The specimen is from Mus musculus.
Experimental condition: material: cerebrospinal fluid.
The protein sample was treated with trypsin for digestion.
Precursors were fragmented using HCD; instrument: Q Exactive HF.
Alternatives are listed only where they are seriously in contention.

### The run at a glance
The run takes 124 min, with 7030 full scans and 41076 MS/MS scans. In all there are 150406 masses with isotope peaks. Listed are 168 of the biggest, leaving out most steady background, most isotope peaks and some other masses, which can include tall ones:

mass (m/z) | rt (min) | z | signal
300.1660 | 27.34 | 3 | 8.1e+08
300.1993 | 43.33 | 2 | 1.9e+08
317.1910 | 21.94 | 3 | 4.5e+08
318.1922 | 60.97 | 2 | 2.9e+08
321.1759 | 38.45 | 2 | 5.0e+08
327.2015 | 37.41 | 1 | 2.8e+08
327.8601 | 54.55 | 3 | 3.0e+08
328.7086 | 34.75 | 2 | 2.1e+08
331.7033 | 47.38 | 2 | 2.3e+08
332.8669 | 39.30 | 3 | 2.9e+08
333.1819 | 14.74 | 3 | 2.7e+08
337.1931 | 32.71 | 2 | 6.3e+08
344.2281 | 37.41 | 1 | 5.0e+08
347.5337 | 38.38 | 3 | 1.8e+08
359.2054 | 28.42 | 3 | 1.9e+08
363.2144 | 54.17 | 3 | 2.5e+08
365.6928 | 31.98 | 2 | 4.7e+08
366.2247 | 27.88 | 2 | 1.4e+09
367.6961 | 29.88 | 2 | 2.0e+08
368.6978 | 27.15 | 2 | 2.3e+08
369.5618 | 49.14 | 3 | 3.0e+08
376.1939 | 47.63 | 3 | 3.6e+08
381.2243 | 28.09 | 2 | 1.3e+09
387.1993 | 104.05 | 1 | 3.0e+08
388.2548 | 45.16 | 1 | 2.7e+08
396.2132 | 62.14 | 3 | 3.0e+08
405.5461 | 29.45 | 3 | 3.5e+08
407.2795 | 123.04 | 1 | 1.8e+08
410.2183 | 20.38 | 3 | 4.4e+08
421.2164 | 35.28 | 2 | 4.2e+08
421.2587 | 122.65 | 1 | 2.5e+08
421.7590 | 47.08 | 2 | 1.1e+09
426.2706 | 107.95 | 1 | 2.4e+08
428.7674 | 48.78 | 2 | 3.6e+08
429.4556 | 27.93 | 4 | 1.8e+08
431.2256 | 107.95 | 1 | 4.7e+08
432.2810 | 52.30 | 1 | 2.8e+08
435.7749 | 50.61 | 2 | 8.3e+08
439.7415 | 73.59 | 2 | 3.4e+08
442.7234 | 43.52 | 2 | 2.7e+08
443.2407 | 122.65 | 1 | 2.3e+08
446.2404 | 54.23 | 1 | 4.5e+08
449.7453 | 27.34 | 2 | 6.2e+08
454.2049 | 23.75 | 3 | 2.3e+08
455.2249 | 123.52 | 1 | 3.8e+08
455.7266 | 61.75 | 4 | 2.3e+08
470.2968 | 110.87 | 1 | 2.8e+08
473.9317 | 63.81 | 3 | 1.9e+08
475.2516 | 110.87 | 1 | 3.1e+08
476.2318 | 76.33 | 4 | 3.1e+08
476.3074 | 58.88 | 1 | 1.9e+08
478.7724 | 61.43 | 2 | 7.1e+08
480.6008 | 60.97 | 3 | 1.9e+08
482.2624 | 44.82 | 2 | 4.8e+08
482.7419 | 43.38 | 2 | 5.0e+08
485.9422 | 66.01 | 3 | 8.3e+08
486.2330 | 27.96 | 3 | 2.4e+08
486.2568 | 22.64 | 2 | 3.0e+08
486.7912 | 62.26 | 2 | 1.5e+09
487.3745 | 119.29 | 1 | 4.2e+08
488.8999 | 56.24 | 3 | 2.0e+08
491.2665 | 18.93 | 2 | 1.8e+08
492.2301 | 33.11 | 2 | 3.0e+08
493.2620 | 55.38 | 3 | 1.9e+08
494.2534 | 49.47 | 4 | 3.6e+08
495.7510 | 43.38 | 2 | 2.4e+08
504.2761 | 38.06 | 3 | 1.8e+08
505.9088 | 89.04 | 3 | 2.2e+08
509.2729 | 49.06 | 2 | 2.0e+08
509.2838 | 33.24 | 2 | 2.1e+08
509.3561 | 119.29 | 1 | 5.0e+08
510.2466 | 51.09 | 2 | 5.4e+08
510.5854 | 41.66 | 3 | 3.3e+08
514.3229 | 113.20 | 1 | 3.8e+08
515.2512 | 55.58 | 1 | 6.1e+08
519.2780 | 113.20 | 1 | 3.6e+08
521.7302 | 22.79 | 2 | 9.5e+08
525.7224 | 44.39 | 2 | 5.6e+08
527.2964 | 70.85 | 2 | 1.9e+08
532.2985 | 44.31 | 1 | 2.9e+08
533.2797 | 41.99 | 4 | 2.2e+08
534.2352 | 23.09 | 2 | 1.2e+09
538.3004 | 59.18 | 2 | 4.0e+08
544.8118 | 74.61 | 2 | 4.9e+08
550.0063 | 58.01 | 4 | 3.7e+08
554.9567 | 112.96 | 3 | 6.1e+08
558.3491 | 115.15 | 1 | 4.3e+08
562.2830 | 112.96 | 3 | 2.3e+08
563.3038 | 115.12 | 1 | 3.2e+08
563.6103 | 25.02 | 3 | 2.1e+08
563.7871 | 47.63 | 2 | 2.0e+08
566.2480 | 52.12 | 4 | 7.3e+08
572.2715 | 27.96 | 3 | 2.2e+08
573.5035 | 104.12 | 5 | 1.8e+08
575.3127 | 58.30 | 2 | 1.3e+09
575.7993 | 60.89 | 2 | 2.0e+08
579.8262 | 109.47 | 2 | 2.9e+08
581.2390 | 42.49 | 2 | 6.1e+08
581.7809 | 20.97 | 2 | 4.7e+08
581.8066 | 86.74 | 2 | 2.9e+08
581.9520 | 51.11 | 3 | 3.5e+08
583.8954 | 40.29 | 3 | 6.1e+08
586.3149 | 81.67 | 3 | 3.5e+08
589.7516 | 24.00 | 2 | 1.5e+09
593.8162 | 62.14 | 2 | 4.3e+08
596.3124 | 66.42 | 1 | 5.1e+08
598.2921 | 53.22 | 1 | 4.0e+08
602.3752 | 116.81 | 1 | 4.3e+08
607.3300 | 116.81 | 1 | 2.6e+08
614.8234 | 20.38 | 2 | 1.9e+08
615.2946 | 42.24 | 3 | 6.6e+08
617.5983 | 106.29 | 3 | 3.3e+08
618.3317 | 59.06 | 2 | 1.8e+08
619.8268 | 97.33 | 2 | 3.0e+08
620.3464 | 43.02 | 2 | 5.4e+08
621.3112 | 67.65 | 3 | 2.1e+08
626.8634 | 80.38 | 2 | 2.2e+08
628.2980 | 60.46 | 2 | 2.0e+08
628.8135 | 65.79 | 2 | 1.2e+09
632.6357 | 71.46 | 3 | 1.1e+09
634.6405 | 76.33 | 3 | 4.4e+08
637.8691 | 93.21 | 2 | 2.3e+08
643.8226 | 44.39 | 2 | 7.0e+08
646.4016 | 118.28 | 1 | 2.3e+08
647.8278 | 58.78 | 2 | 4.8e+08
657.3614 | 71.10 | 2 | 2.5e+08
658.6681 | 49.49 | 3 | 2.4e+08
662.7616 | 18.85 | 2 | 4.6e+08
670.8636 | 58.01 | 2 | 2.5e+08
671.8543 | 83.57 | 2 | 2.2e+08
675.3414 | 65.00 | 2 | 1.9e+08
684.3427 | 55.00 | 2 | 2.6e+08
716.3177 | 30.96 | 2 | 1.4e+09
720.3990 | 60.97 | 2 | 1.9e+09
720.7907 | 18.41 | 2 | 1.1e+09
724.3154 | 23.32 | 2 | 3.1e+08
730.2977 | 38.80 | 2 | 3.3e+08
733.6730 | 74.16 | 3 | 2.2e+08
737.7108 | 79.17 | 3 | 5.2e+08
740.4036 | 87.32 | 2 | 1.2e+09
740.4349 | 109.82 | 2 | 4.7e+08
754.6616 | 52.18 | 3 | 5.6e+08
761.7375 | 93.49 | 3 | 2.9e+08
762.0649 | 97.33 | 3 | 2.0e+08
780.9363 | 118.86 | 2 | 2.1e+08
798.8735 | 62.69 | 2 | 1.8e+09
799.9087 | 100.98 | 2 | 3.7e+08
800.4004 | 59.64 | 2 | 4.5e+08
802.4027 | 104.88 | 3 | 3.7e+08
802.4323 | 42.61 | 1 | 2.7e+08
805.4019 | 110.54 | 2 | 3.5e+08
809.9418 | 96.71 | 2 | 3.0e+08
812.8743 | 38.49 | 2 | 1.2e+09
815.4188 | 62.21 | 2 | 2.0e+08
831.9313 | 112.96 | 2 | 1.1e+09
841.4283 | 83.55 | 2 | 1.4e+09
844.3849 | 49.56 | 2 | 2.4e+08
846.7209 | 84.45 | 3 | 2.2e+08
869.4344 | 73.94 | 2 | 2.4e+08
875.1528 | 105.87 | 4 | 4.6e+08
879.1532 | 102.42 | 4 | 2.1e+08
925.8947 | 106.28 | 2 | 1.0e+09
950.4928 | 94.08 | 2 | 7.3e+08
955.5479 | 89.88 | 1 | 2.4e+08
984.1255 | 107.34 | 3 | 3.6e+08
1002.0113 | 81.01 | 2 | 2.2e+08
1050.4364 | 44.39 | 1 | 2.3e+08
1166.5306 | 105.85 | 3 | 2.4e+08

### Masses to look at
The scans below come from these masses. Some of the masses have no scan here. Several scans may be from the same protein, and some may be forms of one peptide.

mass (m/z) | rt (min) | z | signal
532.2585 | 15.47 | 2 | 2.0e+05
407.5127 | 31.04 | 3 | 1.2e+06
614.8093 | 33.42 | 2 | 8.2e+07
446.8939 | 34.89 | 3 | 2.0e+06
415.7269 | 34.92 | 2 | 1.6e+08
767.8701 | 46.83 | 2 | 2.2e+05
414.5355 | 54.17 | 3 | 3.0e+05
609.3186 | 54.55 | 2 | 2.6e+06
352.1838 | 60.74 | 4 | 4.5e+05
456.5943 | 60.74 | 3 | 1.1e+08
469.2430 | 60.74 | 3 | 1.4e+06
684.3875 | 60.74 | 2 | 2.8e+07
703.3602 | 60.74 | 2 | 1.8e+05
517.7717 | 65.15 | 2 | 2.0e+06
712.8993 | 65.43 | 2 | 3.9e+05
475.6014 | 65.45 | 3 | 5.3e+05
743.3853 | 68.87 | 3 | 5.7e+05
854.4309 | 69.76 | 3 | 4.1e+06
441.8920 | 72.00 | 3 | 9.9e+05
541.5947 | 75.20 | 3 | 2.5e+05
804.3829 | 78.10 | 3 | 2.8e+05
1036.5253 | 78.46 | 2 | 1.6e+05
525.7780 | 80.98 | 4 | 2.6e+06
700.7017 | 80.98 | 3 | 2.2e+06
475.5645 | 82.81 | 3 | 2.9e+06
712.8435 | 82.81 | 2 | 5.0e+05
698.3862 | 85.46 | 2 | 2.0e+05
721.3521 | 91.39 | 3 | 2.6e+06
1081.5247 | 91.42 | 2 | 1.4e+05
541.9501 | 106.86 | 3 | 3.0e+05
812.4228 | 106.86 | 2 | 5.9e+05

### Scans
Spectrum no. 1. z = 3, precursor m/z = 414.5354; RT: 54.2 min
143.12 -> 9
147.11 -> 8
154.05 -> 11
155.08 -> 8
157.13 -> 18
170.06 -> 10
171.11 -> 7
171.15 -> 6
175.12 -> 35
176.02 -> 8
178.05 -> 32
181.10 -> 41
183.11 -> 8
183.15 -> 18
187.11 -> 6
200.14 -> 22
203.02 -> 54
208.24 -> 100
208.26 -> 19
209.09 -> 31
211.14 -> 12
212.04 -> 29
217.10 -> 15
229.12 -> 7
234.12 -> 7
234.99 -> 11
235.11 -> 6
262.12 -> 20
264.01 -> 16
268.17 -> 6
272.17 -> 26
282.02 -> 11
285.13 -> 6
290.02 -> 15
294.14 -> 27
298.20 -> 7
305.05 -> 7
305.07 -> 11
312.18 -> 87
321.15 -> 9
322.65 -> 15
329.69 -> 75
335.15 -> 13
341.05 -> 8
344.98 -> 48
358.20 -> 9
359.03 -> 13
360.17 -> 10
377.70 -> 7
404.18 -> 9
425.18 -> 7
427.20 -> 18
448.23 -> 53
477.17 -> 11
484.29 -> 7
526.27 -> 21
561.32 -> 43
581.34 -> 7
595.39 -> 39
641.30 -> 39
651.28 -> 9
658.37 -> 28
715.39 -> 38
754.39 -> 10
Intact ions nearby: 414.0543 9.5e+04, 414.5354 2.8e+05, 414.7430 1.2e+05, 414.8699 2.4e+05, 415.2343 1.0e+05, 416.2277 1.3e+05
Top hit: EPFNIDVDHR - 99%
Labelled peaks: y(2) = 312.18, y(5) = 641.30, y(1) = 175.12, b(2)-H2O = 209.09, y(4) = 526.27, y(3) = 427.20, y(6) = 754.39, y(5)++ = 321.15, y(6)++ = 377.70

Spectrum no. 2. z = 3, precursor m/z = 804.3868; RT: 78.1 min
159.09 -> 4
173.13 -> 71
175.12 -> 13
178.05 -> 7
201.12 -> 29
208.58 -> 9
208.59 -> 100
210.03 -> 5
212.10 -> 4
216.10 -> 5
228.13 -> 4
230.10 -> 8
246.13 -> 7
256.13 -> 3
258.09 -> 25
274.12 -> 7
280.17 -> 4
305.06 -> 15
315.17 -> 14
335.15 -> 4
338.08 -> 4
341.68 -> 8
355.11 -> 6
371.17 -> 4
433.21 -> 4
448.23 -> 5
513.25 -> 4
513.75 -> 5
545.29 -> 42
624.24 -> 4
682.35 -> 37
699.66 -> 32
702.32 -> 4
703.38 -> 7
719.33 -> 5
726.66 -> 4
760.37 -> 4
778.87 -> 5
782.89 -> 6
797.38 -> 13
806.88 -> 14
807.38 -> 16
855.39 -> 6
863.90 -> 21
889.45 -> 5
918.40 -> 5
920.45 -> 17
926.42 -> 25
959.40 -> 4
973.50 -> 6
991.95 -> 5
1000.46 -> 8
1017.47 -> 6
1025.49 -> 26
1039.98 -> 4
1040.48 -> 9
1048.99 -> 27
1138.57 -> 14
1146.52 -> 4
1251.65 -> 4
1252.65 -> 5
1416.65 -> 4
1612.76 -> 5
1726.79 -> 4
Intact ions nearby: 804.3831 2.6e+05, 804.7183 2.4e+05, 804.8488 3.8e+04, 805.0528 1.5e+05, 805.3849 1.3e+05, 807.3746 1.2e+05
Top hit: SINPC(+57.02)LNGGSC(+57.02)LLVEDHPLC(+57.02)R - 90%
Labelled peaks: a(2) = 173.13, y(4) = 545.29, y(5) = 682.35, y(18)+++ = 699.66, b(2) = 201.12, y(18)++ = 1048.99, y(8) = 1025.49, y(7) = 926.42, int PC(+57.02) = 258.09, y(15)++ = 863.90, y(16)++ = 920.45, y(14)++ M+1 = 807.38, y(9) = 1138.57, b(3) = 315.17, y(14)++ = 806.88, y(6) = 797.38, y(1) = 175.12, y(18)-NH3++ = 1040.48, int PC(+57.02)-CO = 230.10, y(5)++ = 341.68, b(10) = 1000.46, int C(+57.02)L-CO = 246.13, int C(+57.02)L = 274.12, y(15)-NH3++ = 855.39, y(17)-NH3++ = 991.95, y(10) M+1 = 1252.65, y(3) = 448.23, y(14) = 1612.76, y(18)-H2O++ = 1039.98, y(2) = 335.15, y(10) = 1251.65, int IN = 228.13, int NP = 212.10, y(15) = 1726.79, y(8)++ = 513.25, int PC(+57.02)L = 371.17

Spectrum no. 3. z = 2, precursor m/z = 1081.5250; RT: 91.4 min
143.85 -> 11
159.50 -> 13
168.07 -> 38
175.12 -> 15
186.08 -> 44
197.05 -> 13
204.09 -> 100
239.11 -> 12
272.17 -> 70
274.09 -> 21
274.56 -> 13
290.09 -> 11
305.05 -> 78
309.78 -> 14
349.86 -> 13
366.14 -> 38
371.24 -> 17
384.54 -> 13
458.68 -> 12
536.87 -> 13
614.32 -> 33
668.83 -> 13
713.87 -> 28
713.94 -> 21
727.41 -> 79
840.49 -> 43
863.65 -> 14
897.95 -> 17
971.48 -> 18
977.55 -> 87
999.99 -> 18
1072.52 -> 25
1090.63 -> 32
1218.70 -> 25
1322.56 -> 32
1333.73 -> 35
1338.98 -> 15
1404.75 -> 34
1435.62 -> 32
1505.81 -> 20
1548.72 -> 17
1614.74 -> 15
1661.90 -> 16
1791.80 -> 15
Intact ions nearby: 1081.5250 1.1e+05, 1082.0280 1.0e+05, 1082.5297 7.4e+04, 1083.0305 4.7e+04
Top hit: YGFC(+57.02)ETADQLHILNEVPR - 99%
Labelled peaks: y(8) = 977.55, y(6) = 727.41, y(2) = 272.17, y(7) = 840.49, y(11) = 1333.73, y(12) = 1404.75, y(5) = 614.32, b(11) = 1322.56, y(9) = 1090.63, b(12) = 1435.62, precursor-H2O++ = 1072.52, y(10) = 1218.70, y(13) = 1505.81, y(16)++ = 971.48, y(17)++ = 999.99, y(3) = 371.24, b(13) = 1548.72, y(15)++ = 897.95, y(1) = 175.12, b(15) = 1791.80

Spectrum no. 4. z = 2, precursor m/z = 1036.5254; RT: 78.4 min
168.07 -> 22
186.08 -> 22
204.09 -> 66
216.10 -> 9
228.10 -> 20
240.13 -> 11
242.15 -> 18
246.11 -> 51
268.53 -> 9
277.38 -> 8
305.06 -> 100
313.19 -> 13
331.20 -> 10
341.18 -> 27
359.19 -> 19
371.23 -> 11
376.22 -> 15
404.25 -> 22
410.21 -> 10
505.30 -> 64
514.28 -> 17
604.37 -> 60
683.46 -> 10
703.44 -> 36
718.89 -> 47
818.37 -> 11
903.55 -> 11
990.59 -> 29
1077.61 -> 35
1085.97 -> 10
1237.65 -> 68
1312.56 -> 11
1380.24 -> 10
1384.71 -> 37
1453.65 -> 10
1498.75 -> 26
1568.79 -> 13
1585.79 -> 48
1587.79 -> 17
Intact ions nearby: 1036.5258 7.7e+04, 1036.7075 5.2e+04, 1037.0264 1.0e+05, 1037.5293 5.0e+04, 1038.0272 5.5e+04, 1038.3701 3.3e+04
Top hit: SGTLQSNFC(+57.02)SSSLVVTGTVK - 99%
Labelled peaks: y(12) = 1237.65, y(5) = 505.30, y(6) = 604.37, b(3) = 246.11, y(15) = 1585.79, y(13) = 1384.71, y(7) = 703.44, y(11) = 1077.61, y(10) = 990.59, b(4)-H2O = 341.18, y(14) = 1498.75, y(4) = 404.25, b(3)-H2O = 228.10, b(4) = 359.19, int LQ = 242.15, b(8)-NH3 = 818.37, y(9) = 903.55, a(4) = 331.20, int QS = 216.10

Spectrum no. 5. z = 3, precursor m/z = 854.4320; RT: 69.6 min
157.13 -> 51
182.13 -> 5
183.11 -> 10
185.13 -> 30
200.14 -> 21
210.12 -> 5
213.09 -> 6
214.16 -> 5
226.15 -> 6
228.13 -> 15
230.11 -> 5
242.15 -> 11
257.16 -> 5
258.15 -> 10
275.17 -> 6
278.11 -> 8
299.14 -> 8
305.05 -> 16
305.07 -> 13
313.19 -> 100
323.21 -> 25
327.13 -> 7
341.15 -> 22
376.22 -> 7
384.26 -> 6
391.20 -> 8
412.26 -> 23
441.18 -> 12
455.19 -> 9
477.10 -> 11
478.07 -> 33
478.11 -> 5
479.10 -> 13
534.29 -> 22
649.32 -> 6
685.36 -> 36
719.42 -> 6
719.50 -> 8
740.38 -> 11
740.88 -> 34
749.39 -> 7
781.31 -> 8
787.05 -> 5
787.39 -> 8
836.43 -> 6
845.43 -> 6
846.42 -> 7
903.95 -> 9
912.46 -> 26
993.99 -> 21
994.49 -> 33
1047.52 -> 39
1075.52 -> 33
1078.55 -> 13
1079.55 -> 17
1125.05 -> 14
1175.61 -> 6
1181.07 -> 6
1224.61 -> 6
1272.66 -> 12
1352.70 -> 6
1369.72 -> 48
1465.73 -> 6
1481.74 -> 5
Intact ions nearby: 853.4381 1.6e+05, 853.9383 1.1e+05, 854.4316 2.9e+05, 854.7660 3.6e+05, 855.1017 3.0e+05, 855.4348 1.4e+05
Top hit: AIQVYYNPDQPPKPGMIDSATQK - 99%
Labelled peaks: b(3) = 313.19, a(2) = 157.13, y(13) = 1369.72, y(10) = 1047.52, y(13)++ = 685.36, y(14)-NH3++ = 740.88, y(18)++ M+1 = 994.49, y(19)++ = 1075.52, b(2) = 185.13, y(17)++ = 912.46, int PPK = 323.21, b(4) = 412.26, y(5) = 534.29, int PDQ = 341.15, y(18)++ = 993.99, int QV-CO = 200.14, int QV = 228.13, y(20)++ = 1125.05, int YYN = 441.18, y(12) = 1272.66, int IQ = 242.15, y(14)-H2O++ = 740.38, y(2)-NH3 = 258.15, int NPDQ = 455.19, y(17)-NH3++ = 903.95, int YN = 278.11, int QVY = 391.20, y(3) = 376.22, y(14)++ = 749.39, y(16)-H2O++ = 846.42, int NPD = 327.13, int PK = 226.15, y(2) = 275.17, y(13)-NH3 = 1352.70, int PD = 213.09, a(4) = 384.26, y(11) = 1175.61, y(6) = 649.32, int TQ = 230.11, int IQ-CO = 214.16, y(2)-H2O = 257.16

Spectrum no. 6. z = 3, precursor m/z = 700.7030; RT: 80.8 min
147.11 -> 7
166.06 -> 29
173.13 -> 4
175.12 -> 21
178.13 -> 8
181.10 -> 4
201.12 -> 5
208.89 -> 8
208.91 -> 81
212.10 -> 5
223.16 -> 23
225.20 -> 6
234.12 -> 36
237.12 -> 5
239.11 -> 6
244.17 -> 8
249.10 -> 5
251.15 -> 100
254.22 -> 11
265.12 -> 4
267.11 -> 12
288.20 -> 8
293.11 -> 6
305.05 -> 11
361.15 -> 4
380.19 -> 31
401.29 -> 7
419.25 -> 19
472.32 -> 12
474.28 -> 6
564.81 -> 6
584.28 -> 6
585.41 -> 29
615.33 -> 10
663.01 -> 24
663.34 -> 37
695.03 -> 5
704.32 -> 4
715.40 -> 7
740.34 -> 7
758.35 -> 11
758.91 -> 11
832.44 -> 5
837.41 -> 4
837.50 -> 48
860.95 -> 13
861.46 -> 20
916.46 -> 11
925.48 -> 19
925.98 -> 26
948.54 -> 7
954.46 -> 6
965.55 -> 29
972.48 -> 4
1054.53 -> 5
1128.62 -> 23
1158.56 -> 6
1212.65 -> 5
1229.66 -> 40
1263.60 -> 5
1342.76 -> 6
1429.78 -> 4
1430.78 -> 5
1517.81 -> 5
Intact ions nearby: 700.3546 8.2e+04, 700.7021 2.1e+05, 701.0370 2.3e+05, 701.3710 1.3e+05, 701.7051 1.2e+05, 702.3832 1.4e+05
Top hit: LHEGFSSITYQHDLALLR - 99%
Labelled peaks: b(2) = 251.15, y(7) = 837.50, y(10) = 1229.66, y(17)+++ M+1 = 663.34, b(3) = 380.19, y(8) = 965.55, y(5) = 585.41, y(16)++ M+1 = 925.98, y(17)+++ = 663.01, y(9) = 1128.62, a(2) = 223.16, y(1) = 175.12, y(15)++ M+1 = 861.46, y(7)++ = 419.25, y(16)++ = 925.48, y(15)++ = 860.95, int HE = 267.11, y(4) = 472.32, b(7) = 758.35, y(13)++ = 758.91, y(16)-H2O++ = 916.46, y(10)++ = 615.33, y(2) = 288.20, y(3) = 401.29, b(7)-H2O = 740.34, y(12)++ = 715.40, y(8)-NH3 = 948.54, b(9)-H2O = 954.46, b(5) = 584.28, y(11) = 1342.76, int HE-CO = 239.11, y(9)++ = 564.81, y(8)-H2O++ = 474.28, int SI = 201.12, precursor-NH3+++ = 695.03, int TY-CO = 237.12, b(11) = 1263.60, int HE-H2O = 249.10, y(14)++ = 832.44, y(10)-NH3 = 1212.65, y(12) M+1 = 1430.78, int TY = 265.12, y(12) = 1429.78, b(9) = 972.48, int SI-CO = 173.13

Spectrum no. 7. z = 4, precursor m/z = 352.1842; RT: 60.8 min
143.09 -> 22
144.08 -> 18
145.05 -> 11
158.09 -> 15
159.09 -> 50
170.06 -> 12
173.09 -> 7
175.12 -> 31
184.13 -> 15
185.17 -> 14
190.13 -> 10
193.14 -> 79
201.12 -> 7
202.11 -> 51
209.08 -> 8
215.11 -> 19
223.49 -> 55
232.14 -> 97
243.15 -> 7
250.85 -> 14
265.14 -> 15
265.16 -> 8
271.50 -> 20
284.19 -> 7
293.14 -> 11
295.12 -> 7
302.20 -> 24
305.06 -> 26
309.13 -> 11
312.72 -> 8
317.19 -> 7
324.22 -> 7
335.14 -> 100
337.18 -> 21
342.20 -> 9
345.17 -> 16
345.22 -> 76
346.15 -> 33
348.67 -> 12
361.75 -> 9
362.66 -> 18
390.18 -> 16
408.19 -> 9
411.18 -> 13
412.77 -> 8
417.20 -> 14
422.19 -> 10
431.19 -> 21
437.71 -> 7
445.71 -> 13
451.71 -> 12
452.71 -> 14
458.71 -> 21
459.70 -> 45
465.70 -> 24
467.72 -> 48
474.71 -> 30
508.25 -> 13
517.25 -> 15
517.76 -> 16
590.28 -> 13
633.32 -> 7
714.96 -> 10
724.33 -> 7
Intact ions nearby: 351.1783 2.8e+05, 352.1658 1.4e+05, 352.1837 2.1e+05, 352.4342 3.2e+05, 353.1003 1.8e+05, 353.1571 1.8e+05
Top hit: VISLSGEHSIIGR plus a calcium ion in place of two protons (+37.947 Da), site not determined - 90%
Labelled peaks: y(2) = 232.14, y(3) = 345.22, y(1) = 175.12, b(9)++ = 474.71, b(9)-H2O++ = 465.70, b(8)++ = 431.19, y(2)-NH3 = 215.11, y(1)-NH3 = 158.09, a(2) = 185.17, b(8)-H2O++ = 422.19, b(7) = 724.33

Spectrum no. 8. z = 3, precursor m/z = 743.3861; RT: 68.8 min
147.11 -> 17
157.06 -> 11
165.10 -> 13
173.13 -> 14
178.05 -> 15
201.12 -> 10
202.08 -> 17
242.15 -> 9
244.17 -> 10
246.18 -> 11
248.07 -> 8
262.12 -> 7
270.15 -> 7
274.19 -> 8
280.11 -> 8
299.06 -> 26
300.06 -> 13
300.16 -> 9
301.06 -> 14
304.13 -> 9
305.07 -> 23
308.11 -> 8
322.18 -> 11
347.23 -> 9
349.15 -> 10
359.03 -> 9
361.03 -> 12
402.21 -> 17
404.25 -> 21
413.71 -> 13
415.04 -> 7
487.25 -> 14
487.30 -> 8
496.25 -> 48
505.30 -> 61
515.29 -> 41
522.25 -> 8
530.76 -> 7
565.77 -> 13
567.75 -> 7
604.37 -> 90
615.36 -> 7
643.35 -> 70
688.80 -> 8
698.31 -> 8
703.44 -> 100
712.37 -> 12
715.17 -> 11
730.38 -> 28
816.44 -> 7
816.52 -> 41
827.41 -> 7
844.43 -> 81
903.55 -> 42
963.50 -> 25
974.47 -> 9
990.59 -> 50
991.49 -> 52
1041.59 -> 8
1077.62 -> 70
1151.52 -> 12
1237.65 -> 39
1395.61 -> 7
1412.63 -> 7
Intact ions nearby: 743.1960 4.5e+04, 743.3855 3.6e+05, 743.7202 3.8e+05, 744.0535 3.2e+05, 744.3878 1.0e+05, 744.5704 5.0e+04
Compared with scan 4, the neutral mass is about 156.10 Da heavier. Shared peaks include that scan's y(4), y(5), y(6), y(7), y(9), y(10), y(11) and y(12). Shifted by that mass: scan 4's b(3) to 402.21 (b(4) here), b(4) to 515.29 (b(5) here).
Top hit: RSGTLQSNFC(+57.02)SSSLVVTGTVK - 99%
Labelled peaks: y(7) = 703.44, y(6) = 604.37, b(8) = 844.43, y(11) = 1077.62, b(6) = 643.35, y(5) = 505.30, b(9) = 991.49, y(10) = 990.59, b(9)++ = 496.25, y(9) = 903.55, y(8) = 816.52, b(5) = 515.29, y(12) = 1237.65, b(7) = 730.38, a(9) = 963.50, y(4) = 404.25, int SN = 202.08, b(4) = 402.21, y(1) = 147.11, b(9)-H2O++ = 487.25, int SL-CO = 173.13, b(8)-H2O++ = 413.71, b(10) = 1151.52, b(7)-H2O = 712.37, b(6)++ = 322.18, y(2) = 246.18, int SNF = 349.15, int SL = 201.12, int LQ = 242.15, b(9)-NH3 = 974.47, y(3) = 347.23, int FC(+57.02)-CO = 280.11, int C(+57.02)S = 248.07, a(5) = 487.30, int FC(+57.02) = 308.11, a(8) = 816.44, b(8)-NH3 = 827.41, b(13) = 1412.63, a(6) = 615.36, b(13)-NH3 = 1395.61, b(10)-NH3++ = 567.75, int NF = 262.12

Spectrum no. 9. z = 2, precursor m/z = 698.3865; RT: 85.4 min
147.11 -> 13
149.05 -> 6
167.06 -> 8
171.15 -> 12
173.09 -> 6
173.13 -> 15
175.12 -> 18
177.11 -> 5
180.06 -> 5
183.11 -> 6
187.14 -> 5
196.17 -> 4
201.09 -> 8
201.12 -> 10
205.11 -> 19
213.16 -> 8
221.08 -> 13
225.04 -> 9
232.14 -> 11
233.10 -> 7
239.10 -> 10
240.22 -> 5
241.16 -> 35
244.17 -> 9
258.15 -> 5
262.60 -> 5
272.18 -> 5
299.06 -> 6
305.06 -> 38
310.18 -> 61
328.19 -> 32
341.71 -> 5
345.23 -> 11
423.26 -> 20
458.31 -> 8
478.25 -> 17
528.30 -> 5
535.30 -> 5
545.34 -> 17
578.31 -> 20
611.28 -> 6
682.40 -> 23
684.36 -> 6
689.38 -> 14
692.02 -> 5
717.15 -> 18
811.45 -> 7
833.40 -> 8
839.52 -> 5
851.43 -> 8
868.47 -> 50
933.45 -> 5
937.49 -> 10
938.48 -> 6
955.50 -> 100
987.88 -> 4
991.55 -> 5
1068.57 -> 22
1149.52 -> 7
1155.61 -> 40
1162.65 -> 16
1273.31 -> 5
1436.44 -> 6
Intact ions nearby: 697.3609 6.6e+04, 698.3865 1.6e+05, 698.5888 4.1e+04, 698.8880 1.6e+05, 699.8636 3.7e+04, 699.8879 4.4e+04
Against scan 7, this peptide measures about 9.95 Da lighter. The peaks in common include that scan's y(1), y(2) and y(3).
Top hit: (+27.99)-VISLSGEHSIIGR - 85%
Labelled peaks: y(9) = 955.50, b(3)-H2O = 310.18, y(8) = 868.47, y(11) = 1155.61, b(2) = 241.16, b(3) = 328.19, y(6) = 682.40, b(4)-H2O = 423.26, y(11)++ = 578.31, y(1) = 175.12, y(9)++ = 478.25, y(5) = 545.34, int IS-CO = 173.13, precursor-H2O++ = 689.38, y(2) = 232.14, y(3) = 345.23, int IS = 201.12, y(9)-H2O = 937.49, y(4) = 458.31, a(2) = 213.16, b(8) = 851.43, y(7) = 811.45, int IS-H2O = 183.11, b(5) = 528.30, y(6)++ = 341.71, int LSG = 258.15

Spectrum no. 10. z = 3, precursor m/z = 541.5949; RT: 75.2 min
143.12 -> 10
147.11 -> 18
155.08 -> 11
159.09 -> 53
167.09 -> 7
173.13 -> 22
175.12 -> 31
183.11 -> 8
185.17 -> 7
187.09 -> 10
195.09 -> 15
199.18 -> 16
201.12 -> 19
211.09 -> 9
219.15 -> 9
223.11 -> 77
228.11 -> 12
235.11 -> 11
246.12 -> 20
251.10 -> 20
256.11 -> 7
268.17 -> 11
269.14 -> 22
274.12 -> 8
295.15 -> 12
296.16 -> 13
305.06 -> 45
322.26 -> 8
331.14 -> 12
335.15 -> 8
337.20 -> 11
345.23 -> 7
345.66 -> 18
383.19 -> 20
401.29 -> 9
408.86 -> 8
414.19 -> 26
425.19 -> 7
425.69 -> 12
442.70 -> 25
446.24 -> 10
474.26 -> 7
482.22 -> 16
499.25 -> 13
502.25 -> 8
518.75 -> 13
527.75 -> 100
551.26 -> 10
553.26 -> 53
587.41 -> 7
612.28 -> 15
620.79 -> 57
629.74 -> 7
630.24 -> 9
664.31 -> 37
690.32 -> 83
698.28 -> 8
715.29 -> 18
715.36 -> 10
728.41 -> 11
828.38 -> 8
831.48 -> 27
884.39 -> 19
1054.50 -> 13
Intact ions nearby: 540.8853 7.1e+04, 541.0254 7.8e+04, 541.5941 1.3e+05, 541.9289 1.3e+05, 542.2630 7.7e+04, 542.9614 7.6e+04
Top hit: (-17.03)-QALSWGLGHHAFC(+57.02)R - 99%
Labelled peaks: y(9)++ = 527.75, y(5) = 690.32, y(10)++ = 620.79, W immonium = 159.09, y(4) = 553.26, y(11)++ = 664.31, y(1) = 175.12, y(6)++ = 414.19, y(7)++ = 442.70, int LS-CO = 173.13, b(4) = 383.19, int SW-CO = 246.12, y(7) = 884.39, int LS = 201.12, y(5)++ = 345.66, y(3) = 482.22, int GH = 195.09, y(10)-NH3++ = 612.28, y(8)++ = 499.25, b(3) = 296.16, y(9) = 1054.50, int SWG = 331.14, a(3) = 268.17, a(2) = 155.08, b(5)-H2O = 551.26, int LS-H2O = 183.11, int SW = 274.12, y(2) = 335.15, int GH-CO = 167.09, int SW-H2O = 256.11

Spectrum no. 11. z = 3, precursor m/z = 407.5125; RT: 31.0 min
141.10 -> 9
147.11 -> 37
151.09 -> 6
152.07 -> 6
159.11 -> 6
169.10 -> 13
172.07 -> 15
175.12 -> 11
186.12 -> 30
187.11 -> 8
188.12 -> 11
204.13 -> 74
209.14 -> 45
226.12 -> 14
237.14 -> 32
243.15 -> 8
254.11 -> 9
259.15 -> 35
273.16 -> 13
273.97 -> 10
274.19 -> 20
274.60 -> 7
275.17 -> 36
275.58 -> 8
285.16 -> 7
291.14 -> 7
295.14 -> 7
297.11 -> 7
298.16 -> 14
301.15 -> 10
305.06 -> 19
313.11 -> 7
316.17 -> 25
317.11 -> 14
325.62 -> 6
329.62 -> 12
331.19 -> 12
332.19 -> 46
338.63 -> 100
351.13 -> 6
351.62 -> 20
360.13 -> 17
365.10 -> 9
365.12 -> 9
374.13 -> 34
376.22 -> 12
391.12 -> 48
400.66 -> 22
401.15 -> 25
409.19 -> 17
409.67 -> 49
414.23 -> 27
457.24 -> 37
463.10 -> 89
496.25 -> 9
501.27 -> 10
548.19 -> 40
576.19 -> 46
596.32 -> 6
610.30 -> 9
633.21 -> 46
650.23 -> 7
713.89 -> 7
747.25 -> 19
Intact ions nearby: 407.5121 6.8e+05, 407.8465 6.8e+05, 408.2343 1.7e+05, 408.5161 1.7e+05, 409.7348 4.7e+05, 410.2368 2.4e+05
Top hit: HVGDLGNVTAGK plus an iron(III) ion in place of three protons (+52.911 Da), site not determined - 40%
Labelled peaks: y(2) = 204.13, a(2) = 209.14, y(1) = 147.11, y(3) = 275.17, b(2) = 237.14, y(2)-H2O = 186.12, y(4) = 376.22, y(2)-NH3 = 187.11

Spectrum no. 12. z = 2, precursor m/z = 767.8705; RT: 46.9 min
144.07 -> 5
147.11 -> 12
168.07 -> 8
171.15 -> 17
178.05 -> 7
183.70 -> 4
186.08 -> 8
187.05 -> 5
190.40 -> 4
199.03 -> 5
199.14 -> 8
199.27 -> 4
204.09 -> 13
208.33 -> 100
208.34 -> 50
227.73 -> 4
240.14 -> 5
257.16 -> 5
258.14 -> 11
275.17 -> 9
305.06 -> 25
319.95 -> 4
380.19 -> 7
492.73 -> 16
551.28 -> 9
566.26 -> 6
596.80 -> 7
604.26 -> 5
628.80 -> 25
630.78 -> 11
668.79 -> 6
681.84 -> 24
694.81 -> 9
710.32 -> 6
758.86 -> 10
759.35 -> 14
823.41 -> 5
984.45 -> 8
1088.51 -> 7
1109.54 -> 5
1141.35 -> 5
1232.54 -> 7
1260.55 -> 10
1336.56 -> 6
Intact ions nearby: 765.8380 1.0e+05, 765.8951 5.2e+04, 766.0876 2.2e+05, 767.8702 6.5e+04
Top hit: unassigned

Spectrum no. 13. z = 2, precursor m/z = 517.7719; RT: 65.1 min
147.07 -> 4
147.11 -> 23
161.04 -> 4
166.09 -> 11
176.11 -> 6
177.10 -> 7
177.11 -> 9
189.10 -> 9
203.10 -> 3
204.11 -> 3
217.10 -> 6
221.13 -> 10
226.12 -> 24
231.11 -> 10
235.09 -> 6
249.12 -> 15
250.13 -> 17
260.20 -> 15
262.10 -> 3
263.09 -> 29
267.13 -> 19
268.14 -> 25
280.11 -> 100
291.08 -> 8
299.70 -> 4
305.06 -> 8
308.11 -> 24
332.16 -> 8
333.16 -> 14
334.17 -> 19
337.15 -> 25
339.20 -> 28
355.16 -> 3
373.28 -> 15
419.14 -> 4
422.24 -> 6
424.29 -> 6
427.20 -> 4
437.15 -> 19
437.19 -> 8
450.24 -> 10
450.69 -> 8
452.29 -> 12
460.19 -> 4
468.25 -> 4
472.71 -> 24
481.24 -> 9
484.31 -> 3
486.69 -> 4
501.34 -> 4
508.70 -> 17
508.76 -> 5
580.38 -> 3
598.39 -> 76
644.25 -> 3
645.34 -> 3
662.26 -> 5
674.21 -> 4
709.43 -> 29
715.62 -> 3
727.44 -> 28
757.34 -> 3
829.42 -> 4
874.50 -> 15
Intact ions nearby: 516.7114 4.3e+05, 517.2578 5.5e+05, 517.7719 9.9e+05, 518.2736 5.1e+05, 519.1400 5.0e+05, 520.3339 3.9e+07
Top hit: C(+57.02)FEPQLLK - 99%
Labelled peaks: a(2) = 280.11, y(5) = 598.39, y(6)-H2O = 709.43, int PQL = 339.20, y(6) = 727.44, int EPQ-H2O = 337.15, b(2) = 308.11, int PQ = 226.12, y(1) = 147.11, b(3) = 437.15, y(3) = 373.28, y(2) = 260.20, y(7) = 874.50, int PQLL = 452.29, b(5) = 662.26, precursor-H2O++ = 508.76, b(3)-H2O = 419.14, int EPQL = 468.25, y(4) = 501.34, y(5)++ = 299.70, b(6)-H2O = 757.34, int EPQ = 355.16, y(4)-NH3 = 484.31, b(5)-H2O = 644.25

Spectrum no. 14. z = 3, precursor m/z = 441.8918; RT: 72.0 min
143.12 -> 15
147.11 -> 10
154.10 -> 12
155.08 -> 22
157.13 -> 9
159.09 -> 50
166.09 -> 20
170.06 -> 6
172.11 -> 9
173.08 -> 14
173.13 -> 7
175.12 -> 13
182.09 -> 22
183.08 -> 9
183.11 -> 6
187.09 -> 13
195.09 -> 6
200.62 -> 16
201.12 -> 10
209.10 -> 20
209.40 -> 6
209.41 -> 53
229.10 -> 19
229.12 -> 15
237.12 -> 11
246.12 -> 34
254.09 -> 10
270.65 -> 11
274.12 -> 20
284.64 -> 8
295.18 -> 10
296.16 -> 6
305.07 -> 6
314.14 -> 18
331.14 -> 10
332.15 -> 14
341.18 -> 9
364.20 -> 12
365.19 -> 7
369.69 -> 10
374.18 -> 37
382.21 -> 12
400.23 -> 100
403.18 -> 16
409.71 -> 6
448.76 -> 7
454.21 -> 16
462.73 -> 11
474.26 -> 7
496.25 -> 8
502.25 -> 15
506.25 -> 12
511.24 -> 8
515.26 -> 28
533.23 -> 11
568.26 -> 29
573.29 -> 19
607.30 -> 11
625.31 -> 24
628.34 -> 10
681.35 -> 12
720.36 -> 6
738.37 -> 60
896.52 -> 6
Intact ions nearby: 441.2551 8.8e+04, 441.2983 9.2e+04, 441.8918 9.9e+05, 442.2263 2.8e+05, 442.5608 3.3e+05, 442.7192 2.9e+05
Top hit: QALSWGLGHHAF - 99%
Labelled peaks: y(7) = 738.37, W immonium = 159.09, y(3) = 374.18, y(5) = 568.26, b(6)-H2O = 625.31, b(2)-H2O = 182.09, y(1) = 166.09, int GHHA = 403.18, int GHH = 332.15, y(9)++ = 506.25, y(6) = 681.35, b(4)-H2O = 382.21, y(2) = 237.12, y(8)++ = 462.73, y(7)++ = 369.69, b(3)-H2O = 295.18, int SWG = 331.14, a(2) = 172.11, y(6)++ = 341.18, b(2)-NH3 = 183.08, y(5)++ = 284.64, y(4) = 511.24, int GLGH = 365.19, b(3)-NH3 = 296.16

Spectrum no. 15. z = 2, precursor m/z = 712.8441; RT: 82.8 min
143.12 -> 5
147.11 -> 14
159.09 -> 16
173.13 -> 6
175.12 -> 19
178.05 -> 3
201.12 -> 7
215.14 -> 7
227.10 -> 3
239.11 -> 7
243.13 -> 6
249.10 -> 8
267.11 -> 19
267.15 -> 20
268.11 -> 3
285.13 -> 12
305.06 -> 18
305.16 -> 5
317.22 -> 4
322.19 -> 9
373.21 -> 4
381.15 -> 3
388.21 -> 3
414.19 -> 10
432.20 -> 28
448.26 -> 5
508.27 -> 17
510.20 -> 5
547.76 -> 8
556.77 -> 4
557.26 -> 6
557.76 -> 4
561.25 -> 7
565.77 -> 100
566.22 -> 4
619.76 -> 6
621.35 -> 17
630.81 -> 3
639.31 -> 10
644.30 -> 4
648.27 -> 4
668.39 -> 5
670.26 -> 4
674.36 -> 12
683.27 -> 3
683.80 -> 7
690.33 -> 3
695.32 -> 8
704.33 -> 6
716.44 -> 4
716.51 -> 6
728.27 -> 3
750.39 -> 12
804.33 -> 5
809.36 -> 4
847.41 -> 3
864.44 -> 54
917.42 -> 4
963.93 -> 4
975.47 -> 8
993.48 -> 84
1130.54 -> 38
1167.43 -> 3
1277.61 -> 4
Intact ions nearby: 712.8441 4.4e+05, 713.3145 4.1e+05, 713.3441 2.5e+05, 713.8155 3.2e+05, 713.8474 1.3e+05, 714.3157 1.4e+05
Top hit: FFHENELWFR - 99%
Labelled peaks: y(8)++ = 565.77, y(7) = 993.48, y(6) = 864.44, y(8) = 1130.54, b(3) = 432.20, a(2) = 267.15, int HE = 267.11, y(1) = 175.12, y(4) = 621.35, y(3) = 508.27, W immonium = 159.09, int FH = 285.13, y(5) = 750.39, b(3)-H2O = 414.19, y(9)++ = 639.31, y(2) = 322.19, int HE-H2O = 249.10, y(7)-H2O = 975.47, int EL-CO = 215.14, int HE-CO = 239.11, b(4) = 561.25, y(8)-NH3++ = 557.26, int EL = 243.13, precursor-NH3++ = 704.33, int HENE = 510.20, y(2)-NH3 = 305.16, b(6) = 804.33, y(8)-H2O++ = 556.77, b(7) = 917.42, y(9) = 1277.61, int HEN = 381.15, y(6)-NH3 = 847.41

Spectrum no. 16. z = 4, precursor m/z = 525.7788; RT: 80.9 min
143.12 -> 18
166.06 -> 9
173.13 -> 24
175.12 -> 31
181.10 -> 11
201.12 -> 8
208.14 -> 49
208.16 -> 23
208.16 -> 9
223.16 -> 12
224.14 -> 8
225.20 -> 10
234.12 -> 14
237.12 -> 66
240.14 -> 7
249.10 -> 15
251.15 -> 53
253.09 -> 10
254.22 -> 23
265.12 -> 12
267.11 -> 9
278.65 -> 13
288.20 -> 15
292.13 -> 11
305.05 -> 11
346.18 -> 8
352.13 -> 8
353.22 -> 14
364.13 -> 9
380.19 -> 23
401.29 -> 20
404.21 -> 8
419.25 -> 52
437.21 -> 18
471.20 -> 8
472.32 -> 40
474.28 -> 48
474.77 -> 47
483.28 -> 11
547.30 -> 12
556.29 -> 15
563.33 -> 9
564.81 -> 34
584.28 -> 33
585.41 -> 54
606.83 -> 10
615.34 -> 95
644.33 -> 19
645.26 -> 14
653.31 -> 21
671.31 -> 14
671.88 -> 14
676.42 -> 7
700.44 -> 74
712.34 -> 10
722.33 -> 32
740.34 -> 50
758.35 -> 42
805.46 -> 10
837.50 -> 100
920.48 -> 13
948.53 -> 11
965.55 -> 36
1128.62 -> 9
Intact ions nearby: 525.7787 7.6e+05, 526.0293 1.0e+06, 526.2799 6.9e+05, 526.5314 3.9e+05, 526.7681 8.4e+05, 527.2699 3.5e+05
The same neutral mass as scan 6, at another charge and at about the same time. Shared peaks include scan 6's y(4), y(5), y(7), y(7)++, y(8), y(9), y(9)++ and y(10)++.
Top hit: LHEGFSSITYQHDLALLR - 99%
Labelled peaks: y(7) = 837.50, y(10)++ = 615.34, y(6) = 700.44, int TY-CO = 237.12, y(5) = 585.41, b(2) = 251.15, y(7)++ = 419.25, b(7)-H2O = 740.34, y(8)-H2O++ = 474.28, y(8)-NH3++ = 474.77, b(7) = 758.35, y(4) = 472.32, y(8) = 965.55, y(9)++ = 564.81, b(5) = 584.28, y(1) = 175.12, int SI-CO = 173.13, b(3) = 380.19, b(6)-H2O = 653.31, y(3) = 401.29, b(4) = 437.21, y(2) = 288.20, a(5) = 556.29, int HE-H2O = 249.10, b(6) = 671.31, y(11)++ = 671.88, a(2) = 223.16, int TY = 265.12, y(8)-NH3 = 948.53, int YQ = 292.13, y(8)++ = 483.28, y(10)-NH3++ = 606.83, int HD = 253.09, y(9) = 1128.62, int HE = 267.11, int HEGF = 471.20, int SI = 201.12

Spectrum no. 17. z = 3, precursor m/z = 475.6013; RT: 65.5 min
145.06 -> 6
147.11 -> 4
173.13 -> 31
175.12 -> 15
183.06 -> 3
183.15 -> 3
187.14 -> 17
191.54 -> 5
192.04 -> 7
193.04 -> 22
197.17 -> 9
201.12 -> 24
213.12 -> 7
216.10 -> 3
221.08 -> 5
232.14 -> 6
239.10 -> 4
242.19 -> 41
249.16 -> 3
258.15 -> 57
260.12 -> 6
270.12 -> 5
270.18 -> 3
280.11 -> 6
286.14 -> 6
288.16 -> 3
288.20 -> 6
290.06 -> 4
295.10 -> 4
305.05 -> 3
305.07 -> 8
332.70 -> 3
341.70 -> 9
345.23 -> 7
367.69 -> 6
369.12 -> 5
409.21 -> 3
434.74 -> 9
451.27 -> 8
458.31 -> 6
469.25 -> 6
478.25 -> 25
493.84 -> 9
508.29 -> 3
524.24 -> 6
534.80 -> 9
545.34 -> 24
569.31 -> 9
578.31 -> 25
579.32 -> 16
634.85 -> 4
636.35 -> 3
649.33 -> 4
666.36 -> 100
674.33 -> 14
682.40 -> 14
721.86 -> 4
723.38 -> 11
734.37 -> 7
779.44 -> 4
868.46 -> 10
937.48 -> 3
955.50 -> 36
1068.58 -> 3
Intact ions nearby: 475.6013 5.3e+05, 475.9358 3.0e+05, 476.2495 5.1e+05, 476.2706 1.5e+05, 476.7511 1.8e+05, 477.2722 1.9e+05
Compared with scan 7, this peptide measures about 19.07 Da heavier. The peaks in common include that scan's y(1), y(2) and y(3).
Top hit: (+57.02)-VISLSGEHSIIGR - 85%
Labelled peaks: int LSG = 258.15, a(2) = 242.19, y(9) = 955.50, y(11)++ = 578.31, y(9)++ = 478.25, y(5) = 545.34, y(1) = 175.12, y(6) = 682.40, y(8) = 868.46, y(6)++ = 341.70, y(10)++ = 534.80, y(11)-H2O++ = 569.31, y(8)++ = 434.74, int HSII = 451.27, y(3) = 345.23, y(2) = 232.14, y(4) = 458.31, y(9)-H2O++ = 469.25, y(12)++ = 634.85, b(2) = 270.18, y(6)-H2O++ = 332.70, y(10) = 1068.58, y(9)-H2O = 937.48, int SLS = 288.16

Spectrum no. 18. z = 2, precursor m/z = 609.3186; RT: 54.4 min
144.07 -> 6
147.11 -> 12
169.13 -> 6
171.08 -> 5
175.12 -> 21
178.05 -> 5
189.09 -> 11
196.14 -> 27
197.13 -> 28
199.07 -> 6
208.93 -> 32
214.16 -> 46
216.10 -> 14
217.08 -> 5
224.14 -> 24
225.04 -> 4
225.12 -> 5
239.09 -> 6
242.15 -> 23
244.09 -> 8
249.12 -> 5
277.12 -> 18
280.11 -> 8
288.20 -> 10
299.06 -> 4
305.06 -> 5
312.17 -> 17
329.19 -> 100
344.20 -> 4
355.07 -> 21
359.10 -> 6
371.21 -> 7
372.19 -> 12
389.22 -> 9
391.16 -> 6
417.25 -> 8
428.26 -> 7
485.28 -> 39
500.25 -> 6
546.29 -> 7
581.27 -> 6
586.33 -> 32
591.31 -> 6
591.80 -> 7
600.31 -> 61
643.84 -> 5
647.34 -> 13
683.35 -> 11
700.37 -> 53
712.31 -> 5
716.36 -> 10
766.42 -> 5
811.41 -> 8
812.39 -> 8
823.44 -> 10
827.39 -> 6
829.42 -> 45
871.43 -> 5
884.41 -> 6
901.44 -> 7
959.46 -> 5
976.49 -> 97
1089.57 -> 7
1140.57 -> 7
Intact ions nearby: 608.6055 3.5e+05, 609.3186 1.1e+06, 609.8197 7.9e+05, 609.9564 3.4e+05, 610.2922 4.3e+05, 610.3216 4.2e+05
Top hit: QLFENTGVPGR - 99%
Labelled peaks: y(3) = 329.19, y(9) = 976.49, precursor-H2O++ = 600.31, y(7) = 700.37, a(2) = 214.16, y(8) = 829.42, y(5) = 485.28, y(6) = 586.33, int VP = 197.13, b(2)-H2O = 224.14, b(2) = 242.15, y(1) = 175.12, int FE = 277.12, y(3)-NH3 = 312.17, int NT = 216.10, b(3)-NH3 = 372.19, y(7)-NH3 = 683.35, b(3) = 389.22, y(8)-H2O = 811.41, int EN = 244.09, y(8)-NH3 = 812.39, y(4) = 428.26, y(10) = 1089.57, b(3)-H2O = 371.21, b(4)-H2O = 500.25, int FEN = 391.16, int VP-CO = 169.13, int FE-CO = 249.12, b(8)-H2O = 871.43, b(2)-NH3 = 225.12, y(9)-NH3 = 959.46

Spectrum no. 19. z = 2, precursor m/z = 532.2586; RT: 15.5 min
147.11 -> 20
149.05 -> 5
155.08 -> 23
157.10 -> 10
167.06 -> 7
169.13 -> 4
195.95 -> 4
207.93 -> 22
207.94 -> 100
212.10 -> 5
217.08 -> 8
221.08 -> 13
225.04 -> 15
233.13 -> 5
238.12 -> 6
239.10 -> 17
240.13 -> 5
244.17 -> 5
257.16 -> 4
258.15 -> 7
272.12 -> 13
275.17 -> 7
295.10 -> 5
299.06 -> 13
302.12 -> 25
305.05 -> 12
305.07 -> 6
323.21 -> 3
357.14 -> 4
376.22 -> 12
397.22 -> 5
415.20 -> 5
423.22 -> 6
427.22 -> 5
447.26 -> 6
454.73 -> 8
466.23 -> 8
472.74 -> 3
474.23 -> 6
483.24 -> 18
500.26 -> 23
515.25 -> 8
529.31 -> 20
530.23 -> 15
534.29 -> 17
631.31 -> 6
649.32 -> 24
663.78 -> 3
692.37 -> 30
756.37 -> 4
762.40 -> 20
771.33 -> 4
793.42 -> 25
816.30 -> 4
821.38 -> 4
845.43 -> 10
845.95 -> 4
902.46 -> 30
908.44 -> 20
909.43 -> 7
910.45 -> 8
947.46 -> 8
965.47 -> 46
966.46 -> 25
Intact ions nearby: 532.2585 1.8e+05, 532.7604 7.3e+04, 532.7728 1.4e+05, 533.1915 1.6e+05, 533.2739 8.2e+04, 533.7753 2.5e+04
Relative to scan 5, this peptide measures about 1497.77 Da lighter. Recurring here: scan 5's y(2), y(3), y(5) and y(6).
Top hit: PGM(+15.99)IDSATQK - 99%
Labelled peaks: y(9)-CH4SO = 902.46, b(3) = 302.12, y(9) = 966.46, y(6) = 649.32, b(2) = 155.08, precursor-CH4SO++ = 500.26, y(7) = 762.40, y(1) = 147.11, y(5) = 534.29, b(5) = 530.23, y(3) = 376.22, y(8)-CH4SO = 845.43, b(5)-CH4SO = 466.23, y(8) = 909.43, y(2)-NH3 = 258.15, y(2) = 275.17, y(4) = 447.26, b(3)-CH4SO = 238.12, y(6)-H2O = 631.31, b(4) = 415.20, b(8)-H2O = 771.33, y(2)-H2O = 257.16

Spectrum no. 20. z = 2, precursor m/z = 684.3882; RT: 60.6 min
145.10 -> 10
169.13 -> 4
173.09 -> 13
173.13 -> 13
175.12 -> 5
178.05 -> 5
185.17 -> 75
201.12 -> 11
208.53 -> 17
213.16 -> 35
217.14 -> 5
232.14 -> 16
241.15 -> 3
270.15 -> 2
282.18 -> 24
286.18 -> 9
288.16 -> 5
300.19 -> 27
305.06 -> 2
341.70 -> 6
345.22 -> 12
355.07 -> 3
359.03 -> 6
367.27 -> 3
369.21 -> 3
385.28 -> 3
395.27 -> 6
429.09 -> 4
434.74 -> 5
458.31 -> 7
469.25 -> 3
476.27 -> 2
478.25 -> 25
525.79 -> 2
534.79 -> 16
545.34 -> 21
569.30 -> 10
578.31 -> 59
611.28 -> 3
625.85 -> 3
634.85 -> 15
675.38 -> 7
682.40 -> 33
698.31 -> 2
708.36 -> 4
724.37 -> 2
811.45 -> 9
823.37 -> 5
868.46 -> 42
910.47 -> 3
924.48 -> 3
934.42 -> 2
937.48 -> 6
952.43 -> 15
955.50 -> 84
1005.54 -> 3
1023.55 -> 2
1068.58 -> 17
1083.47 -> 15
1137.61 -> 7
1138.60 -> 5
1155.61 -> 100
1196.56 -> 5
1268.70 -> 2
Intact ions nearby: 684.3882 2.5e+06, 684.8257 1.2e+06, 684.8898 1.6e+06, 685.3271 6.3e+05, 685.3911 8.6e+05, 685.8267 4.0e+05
Relative to scan 17, this peptide measures about 57.02 Da lighter. The peaks in common include that scan's y(8), y(8)++, y(9), y(9)++, y(10), y(10)++, y(11)++ and y(12)++. Shifted by that mass: scan 17's b(2) to 213.16.
Top hit: VISLSGEHSIIGR - 99%
Labelled peaks: y(11) = 1155.61, y(9) = 955.50, a(2) = 185.17, y(11)++ = 578.31, y(8) = 868.46, b(2) = 213.16, y(6) = 682.40, b(3) = 300.19, y(9)++ = 478.25, b(3)-H2O = 282.18, y(5) = 545.34, y(10) = 1068.58, y(2) = 232.14, y(10)++ = 534.79, y(12)++ = 634.85, int IS-CO = 173.13, y(3) = 345.22, int IS = 201.12, y(11)-H2O++ = 569.30, y(7) = 811.45, y(11)-H2O = 1137.61, precursor-H2O++ = 675.38, y(4) = 458.31, y(9)-H2O = 937.48, y(6)++ = 341.70, b(4)-H2O = 395.27, y(1) = 175.12, y(8)++ = 434.74, y(11)-NH3 = 1138.60, int SLS = 288.16, b(9) = 910.47, y(9)-H2O++ = 469.25, y(12)-H2O++ = 625.85, b(10)-H2O = 1005.54, y(12) = 1268.70, b(10) = 1023.55, int SLS-H2O = 270.15, y(10)-H2O++ = 525.79

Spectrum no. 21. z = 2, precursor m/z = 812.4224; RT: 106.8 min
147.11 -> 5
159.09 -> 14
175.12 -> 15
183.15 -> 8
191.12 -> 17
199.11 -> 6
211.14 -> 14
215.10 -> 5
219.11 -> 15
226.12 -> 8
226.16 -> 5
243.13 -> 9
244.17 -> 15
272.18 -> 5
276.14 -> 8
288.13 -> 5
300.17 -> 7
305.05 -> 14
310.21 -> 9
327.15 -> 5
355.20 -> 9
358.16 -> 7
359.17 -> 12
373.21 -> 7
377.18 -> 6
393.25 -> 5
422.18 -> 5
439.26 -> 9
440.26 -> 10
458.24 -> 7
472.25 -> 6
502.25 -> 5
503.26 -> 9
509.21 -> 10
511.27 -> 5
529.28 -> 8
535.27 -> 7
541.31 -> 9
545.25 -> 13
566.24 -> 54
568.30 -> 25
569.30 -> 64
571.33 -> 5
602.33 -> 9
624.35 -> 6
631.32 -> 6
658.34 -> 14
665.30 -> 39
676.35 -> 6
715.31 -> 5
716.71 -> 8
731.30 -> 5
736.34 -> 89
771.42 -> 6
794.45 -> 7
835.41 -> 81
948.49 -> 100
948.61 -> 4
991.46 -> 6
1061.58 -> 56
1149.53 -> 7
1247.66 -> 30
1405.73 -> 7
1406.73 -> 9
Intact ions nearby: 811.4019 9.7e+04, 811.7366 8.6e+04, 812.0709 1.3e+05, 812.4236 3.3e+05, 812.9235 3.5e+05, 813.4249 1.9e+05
Top hit: FAGTWLLVAVGSSC(+57.02)R - 99%
Labelled peaks: y(9) = 948.49, y(7) = 736.34, y(8) = 835.41, y(10) = 1061.58, y(5) = 566.24, y(6) = 665.30, y(11) = 1247.66, a(2) = 191.12, b(2) = 219.11, y(1) = 175.12, b(6)-H2O = 658.34, W immonium = 159.09, b(5)-H2O = 545.25, b(4)-H2O = 359.17, y(4) = 509.21, y(13) M+1 = 1406.73, b(3) = 276.14, y(13) = 1405.73, int WL = 300.17, int GTWL = 458.24, b(7)-H2O = 771.42, b(4) = 377.18, b(6) = 676.35, int TW = 288.13, int WL-CO = 272.18, y(3) = 422.18

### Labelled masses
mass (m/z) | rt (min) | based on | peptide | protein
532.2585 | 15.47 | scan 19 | PGM(+15.99)IDSATQK | Fgg
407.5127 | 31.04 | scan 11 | HVGDLGNVTAGK with an iron(III) ion in place of three protons (+52.911 Da) (unlocalised) (only a guess) | Sod1, if the peptide is right
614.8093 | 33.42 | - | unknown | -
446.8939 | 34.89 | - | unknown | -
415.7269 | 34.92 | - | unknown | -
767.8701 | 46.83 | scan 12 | unknown | -
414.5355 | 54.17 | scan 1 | EPFNIDVDHR | Cntnap2
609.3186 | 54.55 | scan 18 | QLFENTGVPGR | C8g
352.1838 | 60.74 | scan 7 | VISLSGEHSIIGR and a calcium ion in place of two protons (+37.947 Da), position not fixed by the fragments | Sod1
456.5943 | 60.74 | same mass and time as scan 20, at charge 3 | VISLSGEHSIIGR | Sod1
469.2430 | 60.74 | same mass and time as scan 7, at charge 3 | VISLSGEHSIIGR with a calcium ion in place of two protons (+37.947 Da) (unlocalised) | Sod1
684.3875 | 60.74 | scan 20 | VISLSGEHSIIGR | Sod1
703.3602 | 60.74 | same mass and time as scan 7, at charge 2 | VISLSGEHSIIGR with a calcium ion in place of two protons (+37.947 Da) (unlocalised) | Sod1
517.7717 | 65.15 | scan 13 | C(+57.02)FEPQLLK | F12
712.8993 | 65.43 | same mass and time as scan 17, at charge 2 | (+57.02)-VISLSGEHSIIGR | Sod1
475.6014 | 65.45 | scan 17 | (+57.02)-VISLSGEHSIIGR | Sod1
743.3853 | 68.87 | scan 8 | RSGTLQSNFC(+57.02)SSSLVVTGTVK | Pcolce
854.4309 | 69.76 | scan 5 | AIQVYYNPDQPPKPGMIDSATQK | Fgg
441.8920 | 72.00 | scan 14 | QALSWGLGHHAF | F12
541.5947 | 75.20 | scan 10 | (-17.03)-QALSWGLGHHAFC(+57.02)R | F12
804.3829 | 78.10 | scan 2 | SINPC(+57.02)LNGGSC(+57.02)LLVEDHPLC(+57.02)R | F12
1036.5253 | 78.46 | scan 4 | SGTLQSNFC(+57.02)SSSLVVTGTVK | Pcolce
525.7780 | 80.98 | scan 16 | LHEGFSSITYQHDLALLR | F12
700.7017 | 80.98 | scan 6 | LHEGFSSITYQHDLALLR | F12
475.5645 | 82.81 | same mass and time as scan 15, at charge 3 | FFHENELWFR | F12
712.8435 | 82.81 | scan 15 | FFHENELWFR | F12
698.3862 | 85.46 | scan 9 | (+27.99)-VISLSGEHSIIGR | Sod1
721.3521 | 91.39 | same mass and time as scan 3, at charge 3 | YGFC(+57.02)ETADQLHILNEVPR | C8g
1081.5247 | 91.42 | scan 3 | YGFC(+57.02)ETADQLHILNEVPR | C8g
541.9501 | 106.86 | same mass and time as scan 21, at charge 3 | FAGTWLLVAVGSSC(+57.02)R | C8g
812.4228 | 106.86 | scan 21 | FAGTWLLVAVGSSC(+57.02)R | C8g

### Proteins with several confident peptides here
- Scans 2, 6, 10, 13, 14, 15 and 16: 6 peptides of Coagulation factor XII (F12, Q80YC5). These scans cover residues 135-152, 179-199, 254-267 and 431-448 of its 597 residues.
- Scans 3, 18 and 21: 3 peptides of Complement component C8 gamma chain (C8g, Q8VCG4). These scans cover residues 47-61, 101-111 and 185-202 of its 202 residues.
- Scans 4 and 8: 2 peptides of Procollagen C-endopeptidase enhancer 1 (Pcolce, Q61398). These scans cover residues 347-367 of its 468 residues.
- Scans 5 and 19: 2 peptides of Fibrinogen gamma chain (Fgg, Q8VCM7). These scans cover residues 88-110 of its 436 residues.